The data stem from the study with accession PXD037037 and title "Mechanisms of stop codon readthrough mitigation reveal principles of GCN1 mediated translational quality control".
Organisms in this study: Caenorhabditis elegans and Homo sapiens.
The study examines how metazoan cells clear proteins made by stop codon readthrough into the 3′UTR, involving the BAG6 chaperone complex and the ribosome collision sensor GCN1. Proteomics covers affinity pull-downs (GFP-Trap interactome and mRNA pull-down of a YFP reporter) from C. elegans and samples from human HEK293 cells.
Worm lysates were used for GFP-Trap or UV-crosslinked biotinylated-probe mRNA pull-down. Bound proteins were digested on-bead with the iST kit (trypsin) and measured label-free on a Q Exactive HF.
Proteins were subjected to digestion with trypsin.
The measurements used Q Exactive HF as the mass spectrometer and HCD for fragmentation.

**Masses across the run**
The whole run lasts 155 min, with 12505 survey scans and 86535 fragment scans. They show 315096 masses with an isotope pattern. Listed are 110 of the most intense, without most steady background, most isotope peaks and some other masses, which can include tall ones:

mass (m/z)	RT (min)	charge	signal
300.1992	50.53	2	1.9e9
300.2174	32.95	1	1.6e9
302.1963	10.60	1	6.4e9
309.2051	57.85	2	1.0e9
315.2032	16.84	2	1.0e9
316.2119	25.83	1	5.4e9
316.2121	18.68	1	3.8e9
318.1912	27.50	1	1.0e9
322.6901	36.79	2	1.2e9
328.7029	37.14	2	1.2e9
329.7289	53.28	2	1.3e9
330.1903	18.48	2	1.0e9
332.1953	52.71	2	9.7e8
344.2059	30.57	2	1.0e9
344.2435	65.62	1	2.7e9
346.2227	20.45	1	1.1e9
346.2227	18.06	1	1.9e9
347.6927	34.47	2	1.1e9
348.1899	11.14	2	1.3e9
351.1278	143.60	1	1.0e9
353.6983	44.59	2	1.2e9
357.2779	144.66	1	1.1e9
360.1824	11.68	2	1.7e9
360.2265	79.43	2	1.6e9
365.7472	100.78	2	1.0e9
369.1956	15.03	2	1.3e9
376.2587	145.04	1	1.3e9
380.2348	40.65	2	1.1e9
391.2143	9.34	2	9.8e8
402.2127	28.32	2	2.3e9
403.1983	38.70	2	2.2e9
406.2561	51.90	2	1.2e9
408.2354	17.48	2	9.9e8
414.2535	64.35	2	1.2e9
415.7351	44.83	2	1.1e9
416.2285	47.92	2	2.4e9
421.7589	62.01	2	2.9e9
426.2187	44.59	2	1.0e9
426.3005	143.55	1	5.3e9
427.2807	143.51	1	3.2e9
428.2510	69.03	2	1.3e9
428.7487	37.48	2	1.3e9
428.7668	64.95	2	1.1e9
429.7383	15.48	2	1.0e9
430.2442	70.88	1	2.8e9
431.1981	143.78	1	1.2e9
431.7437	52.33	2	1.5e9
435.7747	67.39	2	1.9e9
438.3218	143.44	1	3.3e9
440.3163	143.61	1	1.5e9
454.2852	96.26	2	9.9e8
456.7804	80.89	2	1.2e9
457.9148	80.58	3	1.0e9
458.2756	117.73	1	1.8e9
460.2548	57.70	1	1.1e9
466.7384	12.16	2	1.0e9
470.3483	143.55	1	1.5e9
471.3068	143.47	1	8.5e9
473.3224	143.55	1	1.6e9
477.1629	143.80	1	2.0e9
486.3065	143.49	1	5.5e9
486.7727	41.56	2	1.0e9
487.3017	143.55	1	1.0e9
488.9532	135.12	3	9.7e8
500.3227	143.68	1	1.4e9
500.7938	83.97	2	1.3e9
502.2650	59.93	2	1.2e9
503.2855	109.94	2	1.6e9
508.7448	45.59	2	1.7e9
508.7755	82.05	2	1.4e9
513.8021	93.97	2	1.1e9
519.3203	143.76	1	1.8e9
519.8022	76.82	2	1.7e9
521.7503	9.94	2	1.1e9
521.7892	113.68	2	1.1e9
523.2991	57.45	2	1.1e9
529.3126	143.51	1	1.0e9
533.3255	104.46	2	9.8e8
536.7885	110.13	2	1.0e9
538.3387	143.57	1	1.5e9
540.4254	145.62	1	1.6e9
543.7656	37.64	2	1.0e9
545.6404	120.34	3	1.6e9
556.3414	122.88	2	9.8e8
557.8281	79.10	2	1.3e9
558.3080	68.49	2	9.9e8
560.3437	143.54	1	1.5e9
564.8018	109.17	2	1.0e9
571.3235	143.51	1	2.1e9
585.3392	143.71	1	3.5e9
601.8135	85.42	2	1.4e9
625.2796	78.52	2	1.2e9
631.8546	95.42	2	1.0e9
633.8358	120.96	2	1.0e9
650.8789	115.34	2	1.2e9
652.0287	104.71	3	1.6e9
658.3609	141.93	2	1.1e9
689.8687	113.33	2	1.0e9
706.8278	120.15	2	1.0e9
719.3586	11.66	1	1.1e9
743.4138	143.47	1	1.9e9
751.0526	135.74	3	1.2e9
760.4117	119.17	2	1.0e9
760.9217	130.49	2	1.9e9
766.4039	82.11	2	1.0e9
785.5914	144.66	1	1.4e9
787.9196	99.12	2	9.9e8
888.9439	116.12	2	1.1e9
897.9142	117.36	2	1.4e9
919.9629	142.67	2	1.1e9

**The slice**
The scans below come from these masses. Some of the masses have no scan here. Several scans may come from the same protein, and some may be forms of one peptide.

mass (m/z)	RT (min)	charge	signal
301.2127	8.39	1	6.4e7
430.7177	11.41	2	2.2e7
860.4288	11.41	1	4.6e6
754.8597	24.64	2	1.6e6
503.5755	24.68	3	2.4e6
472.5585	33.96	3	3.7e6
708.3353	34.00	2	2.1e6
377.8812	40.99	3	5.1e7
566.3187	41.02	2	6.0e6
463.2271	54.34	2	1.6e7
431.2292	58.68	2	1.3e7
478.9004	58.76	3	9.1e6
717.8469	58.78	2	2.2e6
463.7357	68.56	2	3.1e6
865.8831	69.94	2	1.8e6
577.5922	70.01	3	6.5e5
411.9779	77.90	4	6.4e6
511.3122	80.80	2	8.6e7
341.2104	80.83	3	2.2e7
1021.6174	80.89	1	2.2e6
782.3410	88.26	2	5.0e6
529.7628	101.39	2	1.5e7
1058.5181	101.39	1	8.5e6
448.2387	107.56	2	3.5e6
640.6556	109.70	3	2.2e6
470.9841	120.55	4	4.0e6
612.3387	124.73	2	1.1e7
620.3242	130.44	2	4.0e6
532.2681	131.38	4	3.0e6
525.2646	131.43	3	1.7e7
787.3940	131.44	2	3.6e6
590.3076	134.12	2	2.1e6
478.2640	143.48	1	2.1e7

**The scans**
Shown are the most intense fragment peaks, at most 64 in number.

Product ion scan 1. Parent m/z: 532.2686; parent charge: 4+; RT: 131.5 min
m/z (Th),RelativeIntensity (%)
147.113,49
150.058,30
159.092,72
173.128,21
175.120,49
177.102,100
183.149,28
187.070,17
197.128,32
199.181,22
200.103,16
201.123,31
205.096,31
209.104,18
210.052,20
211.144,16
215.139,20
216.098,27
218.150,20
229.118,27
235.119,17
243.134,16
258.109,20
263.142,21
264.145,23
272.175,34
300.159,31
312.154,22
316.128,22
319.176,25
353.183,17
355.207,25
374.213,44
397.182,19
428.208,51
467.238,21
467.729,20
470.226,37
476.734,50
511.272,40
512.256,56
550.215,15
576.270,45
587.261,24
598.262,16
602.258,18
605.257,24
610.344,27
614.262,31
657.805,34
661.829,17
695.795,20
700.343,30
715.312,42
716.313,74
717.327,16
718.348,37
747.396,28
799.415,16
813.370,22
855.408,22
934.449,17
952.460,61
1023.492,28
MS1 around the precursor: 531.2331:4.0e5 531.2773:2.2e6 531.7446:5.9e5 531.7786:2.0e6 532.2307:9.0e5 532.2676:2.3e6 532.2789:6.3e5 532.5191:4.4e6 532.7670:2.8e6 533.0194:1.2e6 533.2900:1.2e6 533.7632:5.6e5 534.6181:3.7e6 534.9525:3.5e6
Sequence: AAGFSQIEWIAPHFTDHAK (99%)
Fragment annotation: [(147.113, "y1"), (218.150, "y2"), (355.207, "y3"), (718.348, "y6"), (855.408, "y7"), (428.208, "y7++"), (952.460, "y8"), (476.734, "y8++"), (1023.492, "y9"), (512.256, "y9++"), (661.829, "y11++"), (200.103, "b3"), (201.123, "y2-NH3"), (700.343, "y6-H2O"), (934.449, "y8-H2O"), (467.729, "y8-H2O++"), (598.262, "PHFTD internal"), (159.092, "imm W")]

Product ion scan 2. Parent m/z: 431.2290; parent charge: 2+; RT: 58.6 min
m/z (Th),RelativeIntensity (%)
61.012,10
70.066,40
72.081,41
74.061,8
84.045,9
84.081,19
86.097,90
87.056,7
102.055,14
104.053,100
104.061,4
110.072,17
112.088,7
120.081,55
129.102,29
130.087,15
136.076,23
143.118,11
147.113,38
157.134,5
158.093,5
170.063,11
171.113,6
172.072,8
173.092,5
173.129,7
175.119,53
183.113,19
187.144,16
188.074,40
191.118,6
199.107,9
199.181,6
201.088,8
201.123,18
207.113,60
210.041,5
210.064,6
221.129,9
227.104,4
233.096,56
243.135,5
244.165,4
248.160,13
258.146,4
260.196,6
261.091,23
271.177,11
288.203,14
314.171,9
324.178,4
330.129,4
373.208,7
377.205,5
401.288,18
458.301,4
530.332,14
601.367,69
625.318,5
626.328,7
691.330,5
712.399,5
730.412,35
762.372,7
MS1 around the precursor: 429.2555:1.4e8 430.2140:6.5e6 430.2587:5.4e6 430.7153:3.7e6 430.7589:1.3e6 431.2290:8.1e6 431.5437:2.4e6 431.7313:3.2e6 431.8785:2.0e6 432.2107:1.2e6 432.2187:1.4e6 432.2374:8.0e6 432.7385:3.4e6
Sequence: MEAELIR (99%)
Fragment annotation: [(175.119, "y1"), (288.203, "y2"), (401.288, "y3"), (530.332, "y4"), (601.367, "y5"), (730.412, "y6"), (261.091, "b2"), (158.093, "y1-NH3"), (271.177, "y2-NH3"), (712.399, "y6-H2O"), (233.096, "a2"), (173.092, "EA-CO internal"), (201.088, "EA internal"), (243.135, "EL internal"), (314.171, "AEL internal"), (330.129, "EAE internal"), (84.045, "imm E-H2O"), (86.097, "imm L/I"), (102.055, "imm E"), (104.053, "imm M"), (112.088, "imm R-NH3")]

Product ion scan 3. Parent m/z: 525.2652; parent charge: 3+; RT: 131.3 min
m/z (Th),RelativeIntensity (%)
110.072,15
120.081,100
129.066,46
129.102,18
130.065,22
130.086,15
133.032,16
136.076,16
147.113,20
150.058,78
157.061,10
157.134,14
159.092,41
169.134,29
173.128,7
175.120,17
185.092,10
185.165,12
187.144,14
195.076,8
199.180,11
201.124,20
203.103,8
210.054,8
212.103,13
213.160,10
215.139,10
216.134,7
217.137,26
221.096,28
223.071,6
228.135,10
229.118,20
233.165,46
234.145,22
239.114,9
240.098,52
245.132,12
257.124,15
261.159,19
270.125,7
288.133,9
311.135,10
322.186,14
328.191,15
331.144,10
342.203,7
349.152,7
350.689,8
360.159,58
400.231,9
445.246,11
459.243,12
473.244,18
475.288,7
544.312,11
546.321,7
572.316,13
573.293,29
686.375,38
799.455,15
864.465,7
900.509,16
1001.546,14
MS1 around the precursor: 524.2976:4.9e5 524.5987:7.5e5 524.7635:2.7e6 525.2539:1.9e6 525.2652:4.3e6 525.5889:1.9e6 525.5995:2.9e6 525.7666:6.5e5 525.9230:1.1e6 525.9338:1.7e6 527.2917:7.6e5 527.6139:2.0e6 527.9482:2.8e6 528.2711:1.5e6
Sequence: EQEWTTIINHFR (99%)
Fragment annotation: [(175.120, "y1"), (322.186, "y2"), (459.243, "y3"), (573.293, "y4"), (686.375, "y5"), (799.455, "y6"), (400.231, "y6++"), (900.509, "y7"), (1001.546, "y8"), (240.098, "b2-H2O"), (110.072, "imm H"), (120.081, "imm F"), (159.092, "imm W")]

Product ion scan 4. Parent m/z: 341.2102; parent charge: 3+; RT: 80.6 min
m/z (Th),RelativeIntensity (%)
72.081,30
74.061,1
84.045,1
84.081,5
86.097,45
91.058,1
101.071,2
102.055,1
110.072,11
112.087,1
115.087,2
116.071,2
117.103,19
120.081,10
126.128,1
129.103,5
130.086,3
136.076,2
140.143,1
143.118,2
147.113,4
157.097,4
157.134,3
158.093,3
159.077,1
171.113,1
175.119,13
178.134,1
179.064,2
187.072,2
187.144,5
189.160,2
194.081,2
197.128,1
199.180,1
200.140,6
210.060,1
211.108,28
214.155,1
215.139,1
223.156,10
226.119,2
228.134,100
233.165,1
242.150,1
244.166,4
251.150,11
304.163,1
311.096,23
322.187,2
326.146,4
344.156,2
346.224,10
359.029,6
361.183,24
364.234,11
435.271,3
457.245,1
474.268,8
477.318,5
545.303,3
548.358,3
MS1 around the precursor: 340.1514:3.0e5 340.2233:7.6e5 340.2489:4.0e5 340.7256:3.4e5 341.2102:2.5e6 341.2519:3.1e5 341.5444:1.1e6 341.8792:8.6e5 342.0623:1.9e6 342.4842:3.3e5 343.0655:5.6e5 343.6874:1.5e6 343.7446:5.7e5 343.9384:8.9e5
Sequence: HILLALGER (99%)
Fragment annotation: [(175.119, "y1"), (304.163, "y2"), (361.183, "y3"), (474.268, "y4"), (545.303, "y5"), (251.150, "b2"), (364.234, "b3"), (477.318, "b4"), (548.358, "b5"), (158.093, "y1-NH3"), (344.156, "y3-NH3"), (457.245, "y4-NH3"), (346.224, "b3-H2O"), (223.156, "a2"), (242.150, "ALG internal"), (84.045, "imm E-H2O"), (86.097, "imm L/I"), (102.055, "imm E"), (110.072, "imm H"), (112.087, "imm R-NH3")]

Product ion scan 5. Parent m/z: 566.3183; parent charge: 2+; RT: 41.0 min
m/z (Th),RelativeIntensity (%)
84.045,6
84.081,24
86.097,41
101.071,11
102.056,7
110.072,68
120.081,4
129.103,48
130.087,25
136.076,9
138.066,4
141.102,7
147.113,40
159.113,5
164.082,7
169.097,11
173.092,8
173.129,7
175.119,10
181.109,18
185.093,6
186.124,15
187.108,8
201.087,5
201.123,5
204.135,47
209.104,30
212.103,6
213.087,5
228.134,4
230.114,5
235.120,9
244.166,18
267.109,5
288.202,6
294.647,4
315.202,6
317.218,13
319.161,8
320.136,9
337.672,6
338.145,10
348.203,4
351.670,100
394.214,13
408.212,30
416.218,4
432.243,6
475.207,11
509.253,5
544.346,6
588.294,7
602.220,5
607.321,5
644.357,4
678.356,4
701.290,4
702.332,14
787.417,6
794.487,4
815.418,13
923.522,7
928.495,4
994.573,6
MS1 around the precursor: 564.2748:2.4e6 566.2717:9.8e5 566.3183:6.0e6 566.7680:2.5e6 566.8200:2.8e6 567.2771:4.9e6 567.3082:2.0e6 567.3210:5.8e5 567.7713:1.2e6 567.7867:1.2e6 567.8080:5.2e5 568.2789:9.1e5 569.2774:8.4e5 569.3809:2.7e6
Sequence: HAEHINLLGK (99%)
Fragment annotation: [(147.113, "y1"), (204.135, "y2"), (317.218, "y3"), (544.346, "y5"), (794.487, "y7"), (923.522, "y8"), (994.573, "y9"), (209.104, "b2"), (338.145, "b3"), (475.207, "b4"), (588.294, "b5"), (294.647, "b5++"), (702.332, "b6"), (351.670, "b6++"), (815.418, "b7"), (408.212, "b7++"), (928.495, "b8"), (129.103, "y1-H2O"), (130.087, "y1-NH3"), (186.124, "y2-H2O"), (187.108, "y2-NH3"), (320.136, "b3-H2O"), (181.109, "a2"), (787.417, "a7"), (173.092, "AE-CO internal"), (201.087, "AE internal"), (228.134, "IN internal"), (267.109, "EH internal"), (84.045, "imm E-H2O"), (84.081, "imm K-NH3"), (86.097, "imm L/I"), (102.056, "imm E"), (110.072, "imm H")]

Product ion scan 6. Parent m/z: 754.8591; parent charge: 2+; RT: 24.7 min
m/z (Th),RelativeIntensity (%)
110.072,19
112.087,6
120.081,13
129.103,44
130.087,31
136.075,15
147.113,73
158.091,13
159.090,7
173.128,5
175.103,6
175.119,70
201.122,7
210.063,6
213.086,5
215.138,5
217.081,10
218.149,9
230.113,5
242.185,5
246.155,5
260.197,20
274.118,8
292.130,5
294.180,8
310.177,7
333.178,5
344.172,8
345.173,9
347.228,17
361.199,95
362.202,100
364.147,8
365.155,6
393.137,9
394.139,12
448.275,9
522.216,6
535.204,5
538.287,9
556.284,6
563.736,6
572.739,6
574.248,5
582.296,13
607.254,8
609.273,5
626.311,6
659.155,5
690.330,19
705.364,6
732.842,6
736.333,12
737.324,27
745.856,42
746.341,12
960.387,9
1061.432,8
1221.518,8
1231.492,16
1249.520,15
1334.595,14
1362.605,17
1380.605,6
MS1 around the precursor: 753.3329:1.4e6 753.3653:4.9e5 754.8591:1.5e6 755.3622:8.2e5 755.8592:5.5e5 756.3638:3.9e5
Sequence: ESEEREEATTSLK (99%)
Fragment annotation: [(147.113, "y1"), (260.197, "y2"), (347.228, "y3"), (448.275, "y4"), (582.296, "y10++"), (690.330, "y12++"), (217.081, "b2"), (960.387, "b8"), (1061.432, "b9"), (1249.520, "b11"), (1362.605, "b12"), (129.103, "y1-H2O"), (130.087, "y1-NH3"), (242.185, "y2-H2O"), (522.216, "b9-H2O++"), (572.739, "b10-H2O++"), (1231.492, "b11-H2O"), (1221.518, "a11"), (1334.595, "a12"), (745.856, "p-H2O++"), (746.341, "p-NH3++"), (112.087, "imm R-NH3")]

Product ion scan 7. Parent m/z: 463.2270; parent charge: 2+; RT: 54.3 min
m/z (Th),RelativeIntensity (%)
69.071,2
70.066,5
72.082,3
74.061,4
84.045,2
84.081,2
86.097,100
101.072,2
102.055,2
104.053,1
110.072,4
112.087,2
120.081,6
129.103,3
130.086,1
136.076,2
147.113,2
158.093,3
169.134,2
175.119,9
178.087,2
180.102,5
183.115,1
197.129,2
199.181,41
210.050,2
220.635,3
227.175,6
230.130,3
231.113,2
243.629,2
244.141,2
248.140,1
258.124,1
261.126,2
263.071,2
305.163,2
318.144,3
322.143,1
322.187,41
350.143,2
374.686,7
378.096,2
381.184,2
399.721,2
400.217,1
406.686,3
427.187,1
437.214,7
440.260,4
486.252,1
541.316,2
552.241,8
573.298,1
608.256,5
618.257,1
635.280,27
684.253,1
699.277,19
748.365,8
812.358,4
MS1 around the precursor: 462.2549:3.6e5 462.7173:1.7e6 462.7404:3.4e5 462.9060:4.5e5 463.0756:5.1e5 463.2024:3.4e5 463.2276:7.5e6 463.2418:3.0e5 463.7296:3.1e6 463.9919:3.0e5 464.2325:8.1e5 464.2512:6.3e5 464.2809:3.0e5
Sequence: IIM(ox)DDFR (99%)
Fragment annotation: [(175.119, "y1"), (322.187, "y2"), (437.214, "y3"), (552.241, "y4"), (699.277, "y5"), (350.143, "y5++"), (812.358, "y6"), (406.686, "y6++"), (227.175, "b2"), (158.093, "y1-NH3"), (305.163, "y2-NH3"), (635.280, "y5-CH4SO"), (318.144, "y5-CH4SO++"), (748.365, "y6-CH4SO"), (374.686, "y6-CH4SO++"), (199.181, "a2"), (261.126, "IM(ox) internal"), (263.071, "M(ox)D internal"), (378.096, "M(ox)DD internal"), (86.097, "imm L/I"), (104.053, "imm M"), (112.087, "imm R-NH3"), (120.081, "imm F")]

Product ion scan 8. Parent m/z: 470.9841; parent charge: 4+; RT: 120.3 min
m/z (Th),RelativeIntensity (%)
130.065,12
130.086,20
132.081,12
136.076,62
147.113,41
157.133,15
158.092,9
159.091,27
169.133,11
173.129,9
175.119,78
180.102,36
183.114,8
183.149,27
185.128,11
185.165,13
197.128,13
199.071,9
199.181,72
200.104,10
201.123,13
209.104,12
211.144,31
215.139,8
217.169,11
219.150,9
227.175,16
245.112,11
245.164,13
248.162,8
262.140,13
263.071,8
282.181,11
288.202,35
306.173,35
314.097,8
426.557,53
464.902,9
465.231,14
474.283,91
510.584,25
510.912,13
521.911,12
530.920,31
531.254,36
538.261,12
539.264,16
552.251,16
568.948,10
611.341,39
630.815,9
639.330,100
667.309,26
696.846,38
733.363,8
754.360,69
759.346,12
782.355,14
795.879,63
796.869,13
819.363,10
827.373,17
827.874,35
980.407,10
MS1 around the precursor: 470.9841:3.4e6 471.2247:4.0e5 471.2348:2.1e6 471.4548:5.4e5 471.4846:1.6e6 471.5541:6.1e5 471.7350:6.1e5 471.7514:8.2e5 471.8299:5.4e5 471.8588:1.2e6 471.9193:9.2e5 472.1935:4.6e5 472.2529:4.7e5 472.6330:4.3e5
Compared with scan 7, this peptide measures about 955.47 Da heavier. Recurring here: that scan's b2 and y1. Moved by the same mass, divided by the ion's charge: that scan's y5++ to 827.874 (y12++ here).
Sequence: IIM(ox)DDFREAYHWLR (99%)
Fragment annotation: [(175.119, "y1"), (288.202, "y2"), (474.283, "y3"), (611.341, "y4"), (306.173, "y4++"), (639.330, "y9++"), (426.557, "y9+++"), (696.846, "y10++"), (464.902, "y10+++"), (754.360, "y11++"), (827.874, "y12++"), (552.251, "y12+++"), (227.175, "b2"), (158.092, "y1-NH3"), (630.815, "y9-NH3++"), (795.879, "y12-CH4SO++"), (819.363, "y12-NH3++"), (199.181, "a2"), (263.071, "M(ox)D internal"), (136.076, "imm Y"), (159.091, "imm W")]

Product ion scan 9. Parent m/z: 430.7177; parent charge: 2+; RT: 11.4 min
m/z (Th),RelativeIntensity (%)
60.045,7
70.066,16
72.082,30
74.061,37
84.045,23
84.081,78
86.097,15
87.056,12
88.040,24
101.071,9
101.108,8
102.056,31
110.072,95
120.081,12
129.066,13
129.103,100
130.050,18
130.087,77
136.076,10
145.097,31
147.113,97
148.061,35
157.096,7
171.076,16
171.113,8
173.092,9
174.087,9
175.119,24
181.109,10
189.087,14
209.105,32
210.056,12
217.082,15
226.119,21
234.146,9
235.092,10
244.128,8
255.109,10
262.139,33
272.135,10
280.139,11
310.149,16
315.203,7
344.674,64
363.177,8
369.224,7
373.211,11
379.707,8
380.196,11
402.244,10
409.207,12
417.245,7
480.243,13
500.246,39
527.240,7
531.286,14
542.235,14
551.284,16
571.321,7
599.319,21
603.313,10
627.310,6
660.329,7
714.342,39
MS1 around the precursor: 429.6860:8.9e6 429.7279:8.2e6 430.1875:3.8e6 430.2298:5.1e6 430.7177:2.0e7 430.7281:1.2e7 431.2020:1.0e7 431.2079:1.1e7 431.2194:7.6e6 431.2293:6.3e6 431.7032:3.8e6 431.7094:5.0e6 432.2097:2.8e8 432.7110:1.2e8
Sequence: TAHAAFDK (99%)
Fragment annotation: [(147.113, "y1"), (262.139, "y2"), (409.207, "y3"), (480.243, "y4"), (551.284, "y5"), (344.674, "y6++"), (380.196, "y7++"), (173.092, "b2"), (310.149, "b3"), (129.103, "y1-H2O"), (130.087, "y1-NH3"), (244.128, "y2-H2O"), (363.177, "b4-H2O"), (74.061, "a1"), (145.097, "a2"), (280.139, "AHA internal"), (84.081, "imm K-NH3"), (88.040, "imm D"), (101.108, "imm K"), (110.072, "imm H"), (120.081, "imm F")]

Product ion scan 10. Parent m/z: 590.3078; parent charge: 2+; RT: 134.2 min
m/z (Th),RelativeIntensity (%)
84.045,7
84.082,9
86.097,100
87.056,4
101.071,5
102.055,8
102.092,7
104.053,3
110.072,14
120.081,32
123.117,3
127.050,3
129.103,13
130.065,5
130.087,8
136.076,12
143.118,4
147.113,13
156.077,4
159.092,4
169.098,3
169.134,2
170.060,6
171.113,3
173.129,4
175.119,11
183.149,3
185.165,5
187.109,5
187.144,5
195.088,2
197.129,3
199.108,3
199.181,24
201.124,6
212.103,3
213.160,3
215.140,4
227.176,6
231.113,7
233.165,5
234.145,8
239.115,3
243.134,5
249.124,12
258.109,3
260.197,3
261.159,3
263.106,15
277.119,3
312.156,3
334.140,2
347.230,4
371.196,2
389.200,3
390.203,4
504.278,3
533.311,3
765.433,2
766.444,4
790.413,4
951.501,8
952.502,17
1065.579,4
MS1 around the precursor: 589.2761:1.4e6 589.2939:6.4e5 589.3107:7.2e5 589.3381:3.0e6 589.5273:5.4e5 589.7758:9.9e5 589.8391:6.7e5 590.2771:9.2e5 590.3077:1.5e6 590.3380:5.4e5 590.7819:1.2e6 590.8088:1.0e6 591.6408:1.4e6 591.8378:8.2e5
Sequence: EFLEQWLSK (99%)
Fragment annotation: [(147.113, "y1"), (234.145, "y2"), (347.230, "y3"), (533.311, "y4"), (790.413, "y6"), (277.119, "b2"), (390.203, "b3"), (129.103, "y1-H2O"), (130.087, "y1-NH3"), (102.055, "a1"), (249.124, "a2"), (173.129, "LS-CO internal"), (201.124, "LS internal"), (215.140, "LE-CO internal"), (233.165, "FL-CO internal"), (243.134, "LE internal"), (258.109, "EQ internal"), (261.159, "FL internal"), (371.196, "LEQ internal"), (84.045, "imm E-H2O"), (84.082, "imm K-NH3"), (86.097, "imm L/I"), (101.071, "imm Q"), (120.081, "imm F"), (159.092, "imm W")]

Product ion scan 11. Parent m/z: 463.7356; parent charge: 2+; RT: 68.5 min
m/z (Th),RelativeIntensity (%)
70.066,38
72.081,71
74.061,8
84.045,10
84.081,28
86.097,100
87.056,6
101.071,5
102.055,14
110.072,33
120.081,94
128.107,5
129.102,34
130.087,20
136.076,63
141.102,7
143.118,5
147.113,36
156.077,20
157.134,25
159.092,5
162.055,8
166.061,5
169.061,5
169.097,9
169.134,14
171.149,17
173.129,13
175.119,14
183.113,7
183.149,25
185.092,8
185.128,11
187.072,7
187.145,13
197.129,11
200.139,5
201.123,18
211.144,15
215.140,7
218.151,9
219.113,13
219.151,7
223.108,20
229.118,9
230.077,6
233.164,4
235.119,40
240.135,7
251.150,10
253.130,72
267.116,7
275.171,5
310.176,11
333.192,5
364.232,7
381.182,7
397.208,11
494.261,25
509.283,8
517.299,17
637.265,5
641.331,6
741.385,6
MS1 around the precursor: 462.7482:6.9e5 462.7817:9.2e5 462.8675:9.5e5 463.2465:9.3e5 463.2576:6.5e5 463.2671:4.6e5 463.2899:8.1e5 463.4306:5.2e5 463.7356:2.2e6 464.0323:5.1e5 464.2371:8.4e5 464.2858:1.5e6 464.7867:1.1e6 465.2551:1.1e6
Sequence: EGVFPSYK (90%)
Fragment annotation: [(147.113, "y1"), (310.176, "y2"), (397.208, "y3"), (494.261, "y4"), (641.331, "y5"), (187.072, "b2"), (129.102, "y1-H2O"), (130.087, "y1-NH3"), (169.061, "b2-H2O"), (102.055, "a1"), (70.066, "imm P"), (72.081, "imm V"), (84.045, "imm E-H2O"), (84.081, "imm K-NH3"), (120.081, "imm F"), (136.076, "imm Y")]

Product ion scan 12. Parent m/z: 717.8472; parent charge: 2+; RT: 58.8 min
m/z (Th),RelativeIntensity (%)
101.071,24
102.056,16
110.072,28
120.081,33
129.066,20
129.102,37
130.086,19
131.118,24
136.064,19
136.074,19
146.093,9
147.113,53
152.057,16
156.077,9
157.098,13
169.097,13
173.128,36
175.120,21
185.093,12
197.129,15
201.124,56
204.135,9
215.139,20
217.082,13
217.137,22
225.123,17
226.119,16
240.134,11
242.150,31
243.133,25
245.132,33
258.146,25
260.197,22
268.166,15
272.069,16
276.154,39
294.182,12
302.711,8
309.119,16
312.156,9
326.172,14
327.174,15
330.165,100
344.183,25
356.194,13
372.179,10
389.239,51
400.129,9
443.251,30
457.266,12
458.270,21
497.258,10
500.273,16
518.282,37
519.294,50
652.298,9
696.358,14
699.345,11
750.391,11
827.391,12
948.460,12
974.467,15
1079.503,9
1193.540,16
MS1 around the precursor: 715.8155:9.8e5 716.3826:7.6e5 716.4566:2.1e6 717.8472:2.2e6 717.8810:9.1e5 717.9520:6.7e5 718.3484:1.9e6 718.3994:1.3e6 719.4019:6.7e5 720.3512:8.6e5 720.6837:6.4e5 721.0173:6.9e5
Sequence: IQNMYEHPQFK (99%)
Fragment annotation: [(147.113, "y1"), (294.182, "y2"), (519.294, "y4"), (948.460, "y7"), (1079.503, "y8"), (1193.540, "y9"), (242.150, "b2"), (356.194, "b3"), (129.102, "y1-H2O"), (130.086, "y1-NH3"), (652.298, "y10-H2O++"), (225.123, "b2-NH3"), (101.071, "imm Q"), (102.056, "imm E"), (110.072, "imm H"), (120.081, "imm F"), (136.074, "imm Y")]

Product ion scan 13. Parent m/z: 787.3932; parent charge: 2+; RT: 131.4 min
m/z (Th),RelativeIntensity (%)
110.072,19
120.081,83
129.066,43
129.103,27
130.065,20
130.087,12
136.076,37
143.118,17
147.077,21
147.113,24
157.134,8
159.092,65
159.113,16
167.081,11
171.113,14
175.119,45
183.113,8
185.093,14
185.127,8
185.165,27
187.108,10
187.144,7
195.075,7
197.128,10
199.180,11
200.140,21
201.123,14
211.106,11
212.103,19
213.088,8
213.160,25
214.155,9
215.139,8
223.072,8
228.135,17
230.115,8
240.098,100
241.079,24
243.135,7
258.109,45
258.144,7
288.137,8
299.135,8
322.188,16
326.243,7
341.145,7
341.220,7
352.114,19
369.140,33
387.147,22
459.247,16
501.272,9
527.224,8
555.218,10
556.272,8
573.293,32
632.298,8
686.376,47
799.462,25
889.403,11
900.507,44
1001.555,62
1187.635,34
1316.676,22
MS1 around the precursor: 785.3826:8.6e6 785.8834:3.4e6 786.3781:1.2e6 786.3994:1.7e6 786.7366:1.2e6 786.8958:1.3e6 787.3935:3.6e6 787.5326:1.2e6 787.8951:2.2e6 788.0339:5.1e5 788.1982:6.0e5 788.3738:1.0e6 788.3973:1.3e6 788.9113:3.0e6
The same neutral mass as scan 3, at another charge and at about the same time. Shared peaks include scan 3's y1, y2, y3, y4, y5, y6, y7 and y8.
Sequence: EQEWTTIINHFR (99%)
Fragment annotation: [(175.119, "y1"), (322.188, "y2"), (459.247, "y3"), (573.293, "y4"), (686.376, "y5"), (799.462, "y6"), (900.507, "y7"), (1001.555, "y8"), (1187.635, "y9"), (1316.676, "y10"), (258.109, "b2"), (240.098, "b2-H2O"), (241.079, "b2-NH3"), (369.140, "b3-H2O"), (555.218, "b4-H2O"), (230.115, "a2"), (187.144, "TI-CO internal"), (197.128, "TI-H2O internal"), (200.140, "IN-CO internal"), (215.139, "TI internal"), (228.135, "IN internal"), (288.137, "WT internal"), (341.220, "IIN internal"), (110.072, "imm H"), (120.081, "imm F"), (159.092, "imm W")]

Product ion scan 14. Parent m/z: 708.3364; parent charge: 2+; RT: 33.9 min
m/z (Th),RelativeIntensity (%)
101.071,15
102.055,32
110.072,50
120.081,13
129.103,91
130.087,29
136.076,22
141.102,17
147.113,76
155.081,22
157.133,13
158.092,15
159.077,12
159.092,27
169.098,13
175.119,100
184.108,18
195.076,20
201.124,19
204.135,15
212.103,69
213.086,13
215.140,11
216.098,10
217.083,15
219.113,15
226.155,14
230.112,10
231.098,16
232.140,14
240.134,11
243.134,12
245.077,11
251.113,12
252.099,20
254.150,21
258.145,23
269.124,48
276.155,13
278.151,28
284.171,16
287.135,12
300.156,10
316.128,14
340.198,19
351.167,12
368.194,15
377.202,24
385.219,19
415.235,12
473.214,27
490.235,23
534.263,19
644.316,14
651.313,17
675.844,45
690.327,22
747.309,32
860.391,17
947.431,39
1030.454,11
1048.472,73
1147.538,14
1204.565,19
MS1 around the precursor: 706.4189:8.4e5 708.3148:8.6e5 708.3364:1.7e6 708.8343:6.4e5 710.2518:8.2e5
Sequence: NPGVTSISC(cam)DTHK (99%)
Fragment annotation: [(147.113, "y1"), (284.171, "y2"), (385.219, "y3"), (747.309, "y6"), (860.391, "y7"), (947.431, "y8"), (1048.472, "y9"), (1147.538, "y10"), (1204.565, "y11"), (651.313, "y12++"), (212.103, "b2"), (269.124, "b3"), (368.194, "b4"), (129.103, "y1-H2O"), (130.087, "y1-NH3"), (1030.454, "y9-H2O"), (195.076, "b2-NH3"), (251.113, "b3-H2O"), (252.099, "b3-NH3"), (351.167, "b4-NH3"), (184.108, "a2"), (340.198, "a4"), (155.081, "PG internal"), (201.124, "VT internal"), (217.083, "DT internal"), (240.134, "GVT-H2O internal"), (254.150, "PGV internal"), (258.145, "GVT internal"), (110.072, "imm H")]

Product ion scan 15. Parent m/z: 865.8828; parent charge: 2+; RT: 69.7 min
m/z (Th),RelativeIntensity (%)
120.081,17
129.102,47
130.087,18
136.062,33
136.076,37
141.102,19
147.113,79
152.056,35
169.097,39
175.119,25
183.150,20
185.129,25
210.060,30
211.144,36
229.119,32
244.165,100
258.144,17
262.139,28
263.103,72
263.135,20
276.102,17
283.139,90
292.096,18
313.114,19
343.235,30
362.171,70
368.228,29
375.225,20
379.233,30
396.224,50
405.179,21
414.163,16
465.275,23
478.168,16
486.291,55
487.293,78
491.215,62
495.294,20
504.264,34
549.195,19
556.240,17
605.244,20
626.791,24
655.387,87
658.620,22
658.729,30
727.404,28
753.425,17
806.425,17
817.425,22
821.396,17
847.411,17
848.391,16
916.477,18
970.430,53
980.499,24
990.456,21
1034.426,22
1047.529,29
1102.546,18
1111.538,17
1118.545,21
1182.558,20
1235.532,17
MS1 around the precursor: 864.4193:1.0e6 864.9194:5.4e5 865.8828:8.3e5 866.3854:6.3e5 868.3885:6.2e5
Sequence: ADSGM(ox)AAMYGM(ox)AAQVPK (98%)
Fragment annotation: [(147.113, "y1"), (244.165, "y2"), (343.235, "y3"), (817.425, "y8"), (980.499, "y9"), (1111.538, "y10"), (1182.558, "y11"), (478.168, "b5"), (549.195, "b6"), (129.102, "y1-H2O"), (130.087, "y1-NH3"), (753.425, "y8-CH4SO"), (1047.529, "y10-CH4SO"), (313.114, "b4-H2O"), (414.163, "b5-CH4SO"), (556.240, "b7-CH4SO"), (136.076, "imm Y")]

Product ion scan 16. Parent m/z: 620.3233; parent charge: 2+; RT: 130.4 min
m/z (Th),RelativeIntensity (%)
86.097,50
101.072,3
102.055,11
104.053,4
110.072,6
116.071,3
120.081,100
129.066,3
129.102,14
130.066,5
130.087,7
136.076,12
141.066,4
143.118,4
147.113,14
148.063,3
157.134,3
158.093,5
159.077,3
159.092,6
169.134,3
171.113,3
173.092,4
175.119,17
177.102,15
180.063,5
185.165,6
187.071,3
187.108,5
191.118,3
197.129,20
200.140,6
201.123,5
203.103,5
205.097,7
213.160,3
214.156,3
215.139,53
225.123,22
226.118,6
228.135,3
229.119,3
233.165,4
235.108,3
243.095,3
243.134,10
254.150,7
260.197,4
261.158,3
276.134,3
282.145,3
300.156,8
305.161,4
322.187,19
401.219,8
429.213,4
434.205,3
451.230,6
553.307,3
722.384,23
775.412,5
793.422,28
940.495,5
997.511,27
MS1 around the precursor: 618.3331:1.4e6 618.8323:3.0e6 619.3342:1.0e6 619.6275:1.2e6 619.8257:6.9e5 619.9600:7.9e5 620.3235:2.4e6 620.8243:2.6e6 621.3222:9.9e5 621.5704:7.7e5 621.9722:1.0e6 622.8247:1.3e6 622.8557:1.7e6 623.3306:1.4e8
Sequence: ELGFATGIEFR (99%)
Fragment annotation: [(175.119, "y1"), (322.187, "y2"), (451.230, "y3"), (722.384, "y6"), (793.422, "y7"), (940.495, "y8"), (997.511, "y9"), (243.134, "b2"), (300.156, "b3"), (158.093, "y1-NH3"), (305.161, "y2-NH3"), (434.205, "y3-NH3"), (775.412, "y7-H2O"), (225.123, "b2-H2O"), (282.145, "b3-H2O"), (429.213, "b4-H2O"), (102.055, "a1"), (215.139, "a2"), (141.066, "TG-H2O internal"), (143.118, "LG-CO internal"), (159.077, "TG internal"), (171.113, "LG internal"), (173.092, "AT internal"), (177.102, "GF-CO internal"), (205.097, "GF internal"), (276.134, "GFA internal"), (86.097, "imm L/I"), (120.081, "imm F")]

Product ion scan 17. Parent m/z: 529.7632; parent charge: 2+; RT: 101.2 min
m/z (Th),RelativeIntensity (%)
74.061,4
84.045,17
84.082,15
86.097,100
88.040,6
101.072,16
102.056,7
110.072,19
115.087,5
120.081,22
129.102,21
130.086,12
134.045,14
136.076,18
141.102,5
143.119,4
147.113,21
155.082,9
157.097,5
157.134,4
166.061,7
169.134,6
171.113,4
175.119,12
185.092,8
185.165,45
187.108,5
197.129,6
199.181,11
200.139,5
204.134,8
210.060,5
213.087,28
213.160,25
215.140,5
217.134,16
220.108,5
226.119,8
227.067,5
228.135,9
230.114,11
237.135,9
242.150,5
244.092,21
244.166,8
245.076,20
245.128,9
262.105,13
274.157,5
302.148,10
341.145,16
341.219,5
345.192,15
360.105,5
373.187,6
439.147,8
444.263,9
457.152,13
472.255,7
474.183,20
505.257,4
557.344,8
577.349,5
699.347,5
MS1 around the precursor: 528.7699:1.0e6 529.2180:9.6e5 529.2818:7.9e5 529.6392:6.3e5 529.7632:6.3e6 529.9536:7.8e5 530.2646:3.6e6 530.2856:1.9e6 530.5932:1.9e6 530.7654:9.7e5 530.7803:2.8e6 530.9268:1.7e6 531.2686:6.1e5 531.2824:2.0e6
Sequence: VLAGPFPDQD (99%)
Fragment annotation: [(134.045, "y1"), (262.105, "y2"), (474.183, "y4"), (213.160, "b2"), (341.219, "b4"), (244.092, "y2-H2O"), (245.076, "y2-NH3"), (360.105, "y3-NH3"), (457.152, "y4-NH3"), (185.165, "a2"), (226.119, "AGP internal"), (242.150, "LAG internal"), (302.148, "GPF internal"), (341.145, "PDQ internal"), (373.187, "AGPF internal"), (84.045, "imm Q-NH3"), (86.097, "imm L/I"), (88.040, "imm D"), (101.072, "imm Q"), (120.081, "imm F")]

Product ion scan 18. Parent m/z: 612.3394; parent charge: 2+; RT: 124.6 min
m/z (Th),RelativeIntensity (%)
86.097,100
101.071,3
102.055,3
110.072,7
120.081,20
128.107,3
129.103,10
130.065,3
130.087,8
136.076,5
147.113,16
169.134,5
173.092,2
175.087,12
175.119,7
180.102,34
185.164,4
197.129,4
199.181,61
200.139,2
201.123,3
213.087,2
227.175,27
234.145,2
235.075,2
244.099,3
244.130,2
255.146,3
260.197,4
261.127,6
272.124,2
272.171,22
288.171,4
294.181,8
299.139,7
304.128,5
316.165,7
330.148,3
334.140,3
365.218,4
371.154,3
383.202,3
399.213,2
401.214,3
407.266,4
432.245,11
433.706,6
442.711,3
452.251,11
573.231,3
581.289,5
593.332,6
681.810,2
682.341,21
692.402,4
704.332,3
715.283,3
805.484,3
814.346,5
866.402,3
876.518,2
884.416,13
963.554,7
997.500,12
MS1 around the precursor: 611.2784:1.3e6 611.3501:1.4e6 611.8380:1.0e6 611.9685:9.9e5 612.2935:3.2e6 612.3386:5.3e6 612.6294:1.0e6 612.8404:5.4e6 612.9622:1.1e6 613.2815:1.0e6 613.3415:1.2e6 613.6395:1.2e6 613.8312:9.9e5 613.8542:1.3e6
Sequence: LM(ox)SAIVGEFIK (99%)
Fragment annotation: [(147.113, "y1"), (260.197, "y2"), (407.266, "y3"), (593.332, "y5"), (692.402, "y6"), (805.484, "y7"), (876.518, "y8"), (963.554, "y9"), (261.127, "b2"), (129.103, "y1-H2O"), (130.087, "y1-NH3"), (197.129, "b2-CH4SO"), (330.148, "b3-H2O"), (334.140, "GEF internal"), (86.097, "imm L/I"), (102.055, "imm E"), (120.081, "imm F")]

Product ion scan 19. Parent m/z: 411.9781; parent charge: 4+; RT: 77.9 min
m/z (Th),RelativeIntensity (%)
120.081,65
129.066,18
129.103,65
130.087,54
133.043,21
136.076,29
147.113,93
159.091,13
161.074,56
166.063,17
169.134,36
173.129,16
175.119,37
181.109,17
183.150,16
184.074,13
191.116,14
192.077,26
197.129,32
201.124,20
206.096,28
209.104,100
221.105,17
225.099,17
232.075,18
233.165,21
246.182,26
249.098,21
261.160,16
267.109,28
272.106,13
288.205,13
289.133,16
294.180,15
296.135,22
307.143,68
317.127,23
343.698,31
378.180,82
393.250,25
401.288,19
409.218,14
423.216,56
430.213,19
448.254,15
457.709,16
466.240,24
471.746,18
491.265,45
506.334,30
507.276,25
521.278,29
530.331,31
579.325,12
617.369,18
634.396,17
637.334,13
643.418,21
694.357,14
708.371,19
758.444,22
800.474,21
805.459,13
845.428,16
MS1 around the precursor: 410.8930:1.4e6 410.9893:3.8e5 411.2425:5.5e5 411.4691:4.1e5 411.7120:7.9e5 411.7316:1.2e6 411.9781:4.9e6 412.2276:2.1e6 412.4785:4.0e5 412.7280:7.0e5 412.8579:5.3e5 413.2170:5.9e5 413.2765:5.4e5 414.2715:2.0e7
Sequence: AHSLGIEHPVILAC(cam)K (99%)
Fragment annotation: [(147.113, "y1"), (307.143, "y2"), (378.180, "y3"), (491.265, "y4"), (800.474, "y7"), (209.104, "b2"), (296.135, "b3"), (409.218, "b4"), (466.240, "b5"), (579.325, "b6"), (708.371, "b7"), (845.428, "b8"), (423.216, "b8++"), (471.746, "b9++"), (521.278, "b10++"), (129.103, "y1-H2O"), (130.087, "y1-NH3"), (289.133, "y2-H2O"), (343.698, "y6-NH3++"), (181.109, "a2"), (169.134, "PV-CO internal"), (173.129, "SL-CO internal"), (197.129, "PV internal"), (201.124, "SL internal"), (225.099, "HS internal"), (232.075, "AC(cam) internal"), (249.098, "EH-H2O internal"), (267.109, "EH internal"), (133.043, "imm C(cam)")]

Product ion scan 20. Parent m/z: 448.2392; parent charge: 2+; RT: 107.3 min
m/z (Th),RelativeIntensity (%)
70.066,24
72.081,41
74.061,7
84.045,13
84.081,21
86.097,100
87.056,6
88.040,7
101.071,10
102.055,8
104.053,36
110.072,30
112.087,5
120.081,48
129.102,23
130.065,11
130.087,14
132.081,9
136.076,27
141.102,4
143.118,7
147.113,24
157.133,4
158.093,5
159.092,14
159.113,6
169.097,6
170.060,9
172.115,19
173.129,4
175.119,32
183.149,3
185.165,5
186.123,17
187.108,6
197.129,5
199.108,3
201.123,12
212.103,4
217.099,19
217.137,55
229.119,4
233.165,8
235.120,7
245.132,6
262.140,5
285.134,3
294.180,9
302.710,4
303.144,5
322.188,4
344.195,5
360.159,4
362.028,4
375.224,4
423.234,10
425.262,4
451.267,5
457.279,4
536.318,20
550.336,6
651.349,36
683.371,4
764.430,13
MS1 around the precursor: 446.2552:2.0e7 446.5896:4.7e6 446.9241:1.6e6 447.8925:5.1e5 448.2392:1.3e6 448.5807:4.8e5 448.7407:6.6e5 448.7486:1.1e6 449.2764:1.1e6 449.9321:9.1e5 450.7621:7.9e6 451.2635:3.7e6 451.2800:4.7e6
Sequence: MLDITFR (99%)
Fragment annotation: [(175.119, "y1"), (322.188, "y2"), (423.234, "y3"), (536.318, "y4"), (651.349, "y5"), (764.430, "y6"), (245.132, "b2"), (360.159, "b3"), (158.093, "y1-NH3"), (217.137, "a2"), (201.123, "LD-CO internal"), (229.119, "LD internal"), (74.061, "imm T"), (86.097, "imm L/I"), (88.040, "imm D"), (104.053, "imm M"), (112.087, "imm R-NH3"), (120.081, "imm F")]

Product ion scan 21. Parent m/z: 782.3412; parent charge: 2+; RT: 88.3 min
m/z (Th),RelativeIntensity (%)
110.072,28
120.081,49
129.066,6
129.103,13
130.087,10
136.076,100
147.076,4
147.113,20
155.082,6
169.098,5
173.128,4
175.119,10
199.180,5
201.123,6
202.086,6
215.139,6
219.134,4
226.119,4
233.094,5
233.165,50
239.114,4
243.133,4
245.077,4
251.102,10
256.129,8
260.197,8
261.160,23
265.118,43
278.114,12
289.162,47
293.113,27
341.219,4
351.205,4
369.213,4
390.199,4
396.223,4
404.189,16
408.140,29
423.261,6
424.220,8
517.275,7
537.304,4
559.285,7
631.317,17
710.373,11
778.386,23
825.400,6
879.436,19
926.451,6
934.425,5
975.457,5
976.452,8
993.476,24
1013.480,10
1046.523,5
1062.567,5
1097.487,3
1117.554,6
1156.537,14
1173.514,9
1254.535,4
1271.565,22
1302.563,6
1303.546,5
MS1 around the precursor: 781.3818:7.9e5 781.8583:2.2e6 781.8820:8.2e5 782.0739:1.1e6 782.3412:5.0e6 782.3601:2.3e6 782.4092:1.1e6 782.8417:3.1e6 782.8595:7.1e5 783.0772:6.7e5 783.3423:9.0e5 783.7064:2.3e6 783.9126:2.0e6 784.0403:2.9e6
Sequence: YEDYNTFNIDGGR (99%)
Fragment annotation: [(175.119, "y1"), (289.162, "y3"), (404.189, "y4"), (517.275, "y5"), (631.317, "y6"), (778.386, "y7"), (879.436, "y8"), (993.476, "y9"), (1156.537, "y10"), (1271.565, "y11"), (293.113, "b2"), (408.140, "b3"), (975.457, "y9-H2O"), (976.452, "y9-NH3"), (1254.535, "y11-NH3"), (265.118, "a2"), (245.077, "ED internal"), (278.114, "YN internal"), (120.081, "imm F"), (136.076, "imm Y")]

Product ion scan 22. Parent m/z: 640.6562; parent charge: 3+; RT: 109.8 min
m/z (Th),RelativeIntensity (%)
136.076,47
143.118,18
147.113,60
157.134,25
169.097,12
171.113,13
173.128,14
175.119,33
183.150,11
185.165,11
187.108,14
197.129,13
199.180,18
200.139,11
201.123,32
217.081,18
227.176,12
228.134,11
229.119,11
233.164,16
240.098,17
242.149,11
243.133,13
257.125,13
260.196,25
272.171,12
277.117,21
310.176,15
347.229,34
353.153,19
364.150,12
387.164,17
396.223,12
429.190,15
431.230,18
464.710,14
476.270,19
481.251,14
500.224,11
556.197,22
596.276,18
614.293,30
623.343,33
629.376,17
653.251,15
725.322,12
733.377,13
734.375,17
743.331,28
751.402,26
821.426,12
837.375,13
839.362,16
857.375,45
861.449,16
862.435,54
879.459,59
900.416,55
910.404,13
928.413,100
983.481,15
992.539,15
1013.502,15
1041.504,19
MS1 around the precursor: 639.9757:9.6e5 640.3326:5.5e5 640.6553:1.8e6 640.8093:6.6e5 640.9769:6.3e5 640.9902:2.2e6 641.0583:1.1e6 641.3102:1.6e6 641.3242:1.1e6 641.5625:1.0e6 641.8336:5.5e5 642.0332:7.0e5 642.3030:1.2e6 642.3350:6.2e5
Sequence: ENRVDENAIQQFESLK (99%)
Fragment annotation: [(147.113, "y1"), (260.196, "y2"), (347.229, "y3"), (476.270, "y4"), (623.343, "y5"), (751.402, "y6"), (879.459, "y7"), (992.539, "y8"), (614.293, "b5"), (743.331, "b6"), (857.375, "b7"), (429.190, "b7++"), (928.413, "b8"), (464.710, "b8++"), (1041.504, "b9"), (734.375, "y6-NH3"), (861.449, "y7-H2O"), (862.435, "y7-NH3"), (431.230, "y7-H2O++"), (481.251, "b4-H2O"), (596.276, "b5-H2O"), (725.322, "b6-H2O"), (839.362, "b7-H2O"), (910.404, "b8-H2O"), (900.416, "a8"), (1013.502, "a9"), (173.128, "SL-CO internal"), (201.123, "SL internal"), (217.081, "ES internal"), (242.149, "IQ internal"), (257.125, "QQ internal"), (277.117, "FE internal"), (364.150, "FES internal")]

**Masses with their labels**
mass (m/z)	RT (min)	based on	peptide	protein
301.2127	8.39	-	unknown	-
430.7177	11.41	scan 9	TAHAAFDK	spl-1
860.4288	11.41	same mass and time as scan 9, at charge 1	TAHAAFDK	spl-1
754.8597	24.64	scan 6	ESEEREEATTSLK	eel-1
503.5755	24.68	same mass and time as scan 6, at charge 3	ESEEREEATTSLK	eel-1
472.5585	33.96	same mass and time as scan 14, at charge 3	NPGVTSISC(cam)DTHK	spl-1
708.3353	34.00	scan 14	NPGVTSISC(cam)DTHK	spl-1
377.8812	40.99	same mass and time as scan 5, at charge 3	HAEHINLLGK	spl-1
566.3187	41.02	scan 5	HAEHINLLGK	spl-1
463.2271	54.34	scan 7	IIM(ox)DDFR	stt-3
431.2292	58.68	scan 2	MEAELIR	spl-1
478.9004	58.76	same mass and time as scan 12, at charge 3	IQNMYEHPQFK	abce-1
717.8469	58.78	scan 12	IQNMYEHPQFK	abce-1
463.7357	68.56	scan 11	EGVFPSYK	fut-8
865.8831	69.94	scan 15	ADSGM(ox)AAMYGM(ox)AAQVPK	spl-1
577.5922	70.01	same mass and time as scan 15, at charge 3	ADSGM(ox)AAMYGM(ox)AAQVPK	spl-1
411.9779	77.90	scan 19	AHSLGIEHPVILAC(cam)K	spl-1
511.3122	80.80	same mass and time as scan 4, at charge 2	HILLALGER	mlc-3
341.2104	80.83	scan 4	HILLALGER	mlc-3
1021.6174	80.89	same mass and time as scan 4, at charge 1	HILLALGER	mlc-3
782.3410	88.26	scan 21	YEDYNTFNIDGGR	spl-1
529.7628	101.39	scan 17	VLAGPFPDQD	mlc-3
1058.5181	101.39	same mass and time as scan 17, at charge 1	VLAGPFPDQD	mlc-3
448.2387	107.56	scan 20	MLDITFR	abce-1
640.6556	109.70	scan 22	ENRVDENAIQQFESLK	klp-19
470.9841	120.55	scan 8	IIM(ox)DDFREAYHWLR	stt-3
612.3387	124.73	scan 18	LM(ox)SAIVGEFIK	eel-1
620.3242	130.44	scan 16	ELGFATGIEFR	spt-16
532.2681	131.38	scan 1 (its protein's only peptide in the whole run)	AAGFSQIEWIAPHFTDHAK	prmt-6 (rests on one peptide)
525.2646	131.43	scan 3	EQEWTTIINHFR	abce-1
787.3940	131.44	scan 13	EQEWTTIINHFR	abce-1
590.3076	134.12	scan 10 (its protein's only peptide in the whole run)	EFLEQWLSK	C56G2.3 (rests on one peptide)
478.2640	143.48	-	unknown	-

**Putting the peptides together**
- Scans 2, 5, 9, 14, 15, 19 and 21: 7 peptides of Sphingosine-1-phosphate lyase (spl-1, Q9Y194). These scans cover residues 126-138, 148-157, 179-185, 220-242, 335-347 and 513-529 of its 552 residues.
- Scans 3, 12, 13 and 20: 3 peptides of ABC transporter, class E (abce-1, Q9U2K8). These scans cover residues 148-159, 442-452 and 571-577 of its 610 residues.
- Scans 4 and 17: 2 peptides of Myosin, essential light chain (mlc-3, P53014). These scans cover residues 107-115 and 144-153 of its 153 residues.
- Scans 6 and 18: 2 peptides of HECT-type E3 ubiquitin transferase (eel-1, U4PBY0). These scans cover residues 974-984 and 2201-2213 of its 4185 residues.
- Scans 7 and 8: 2 peptides of Dolichyl-diphosphooligosaccharide--protein glycosyltransferase subunit stt-3 (stt-3, P46975). These scans cover residues 522-535 of its 757 residues.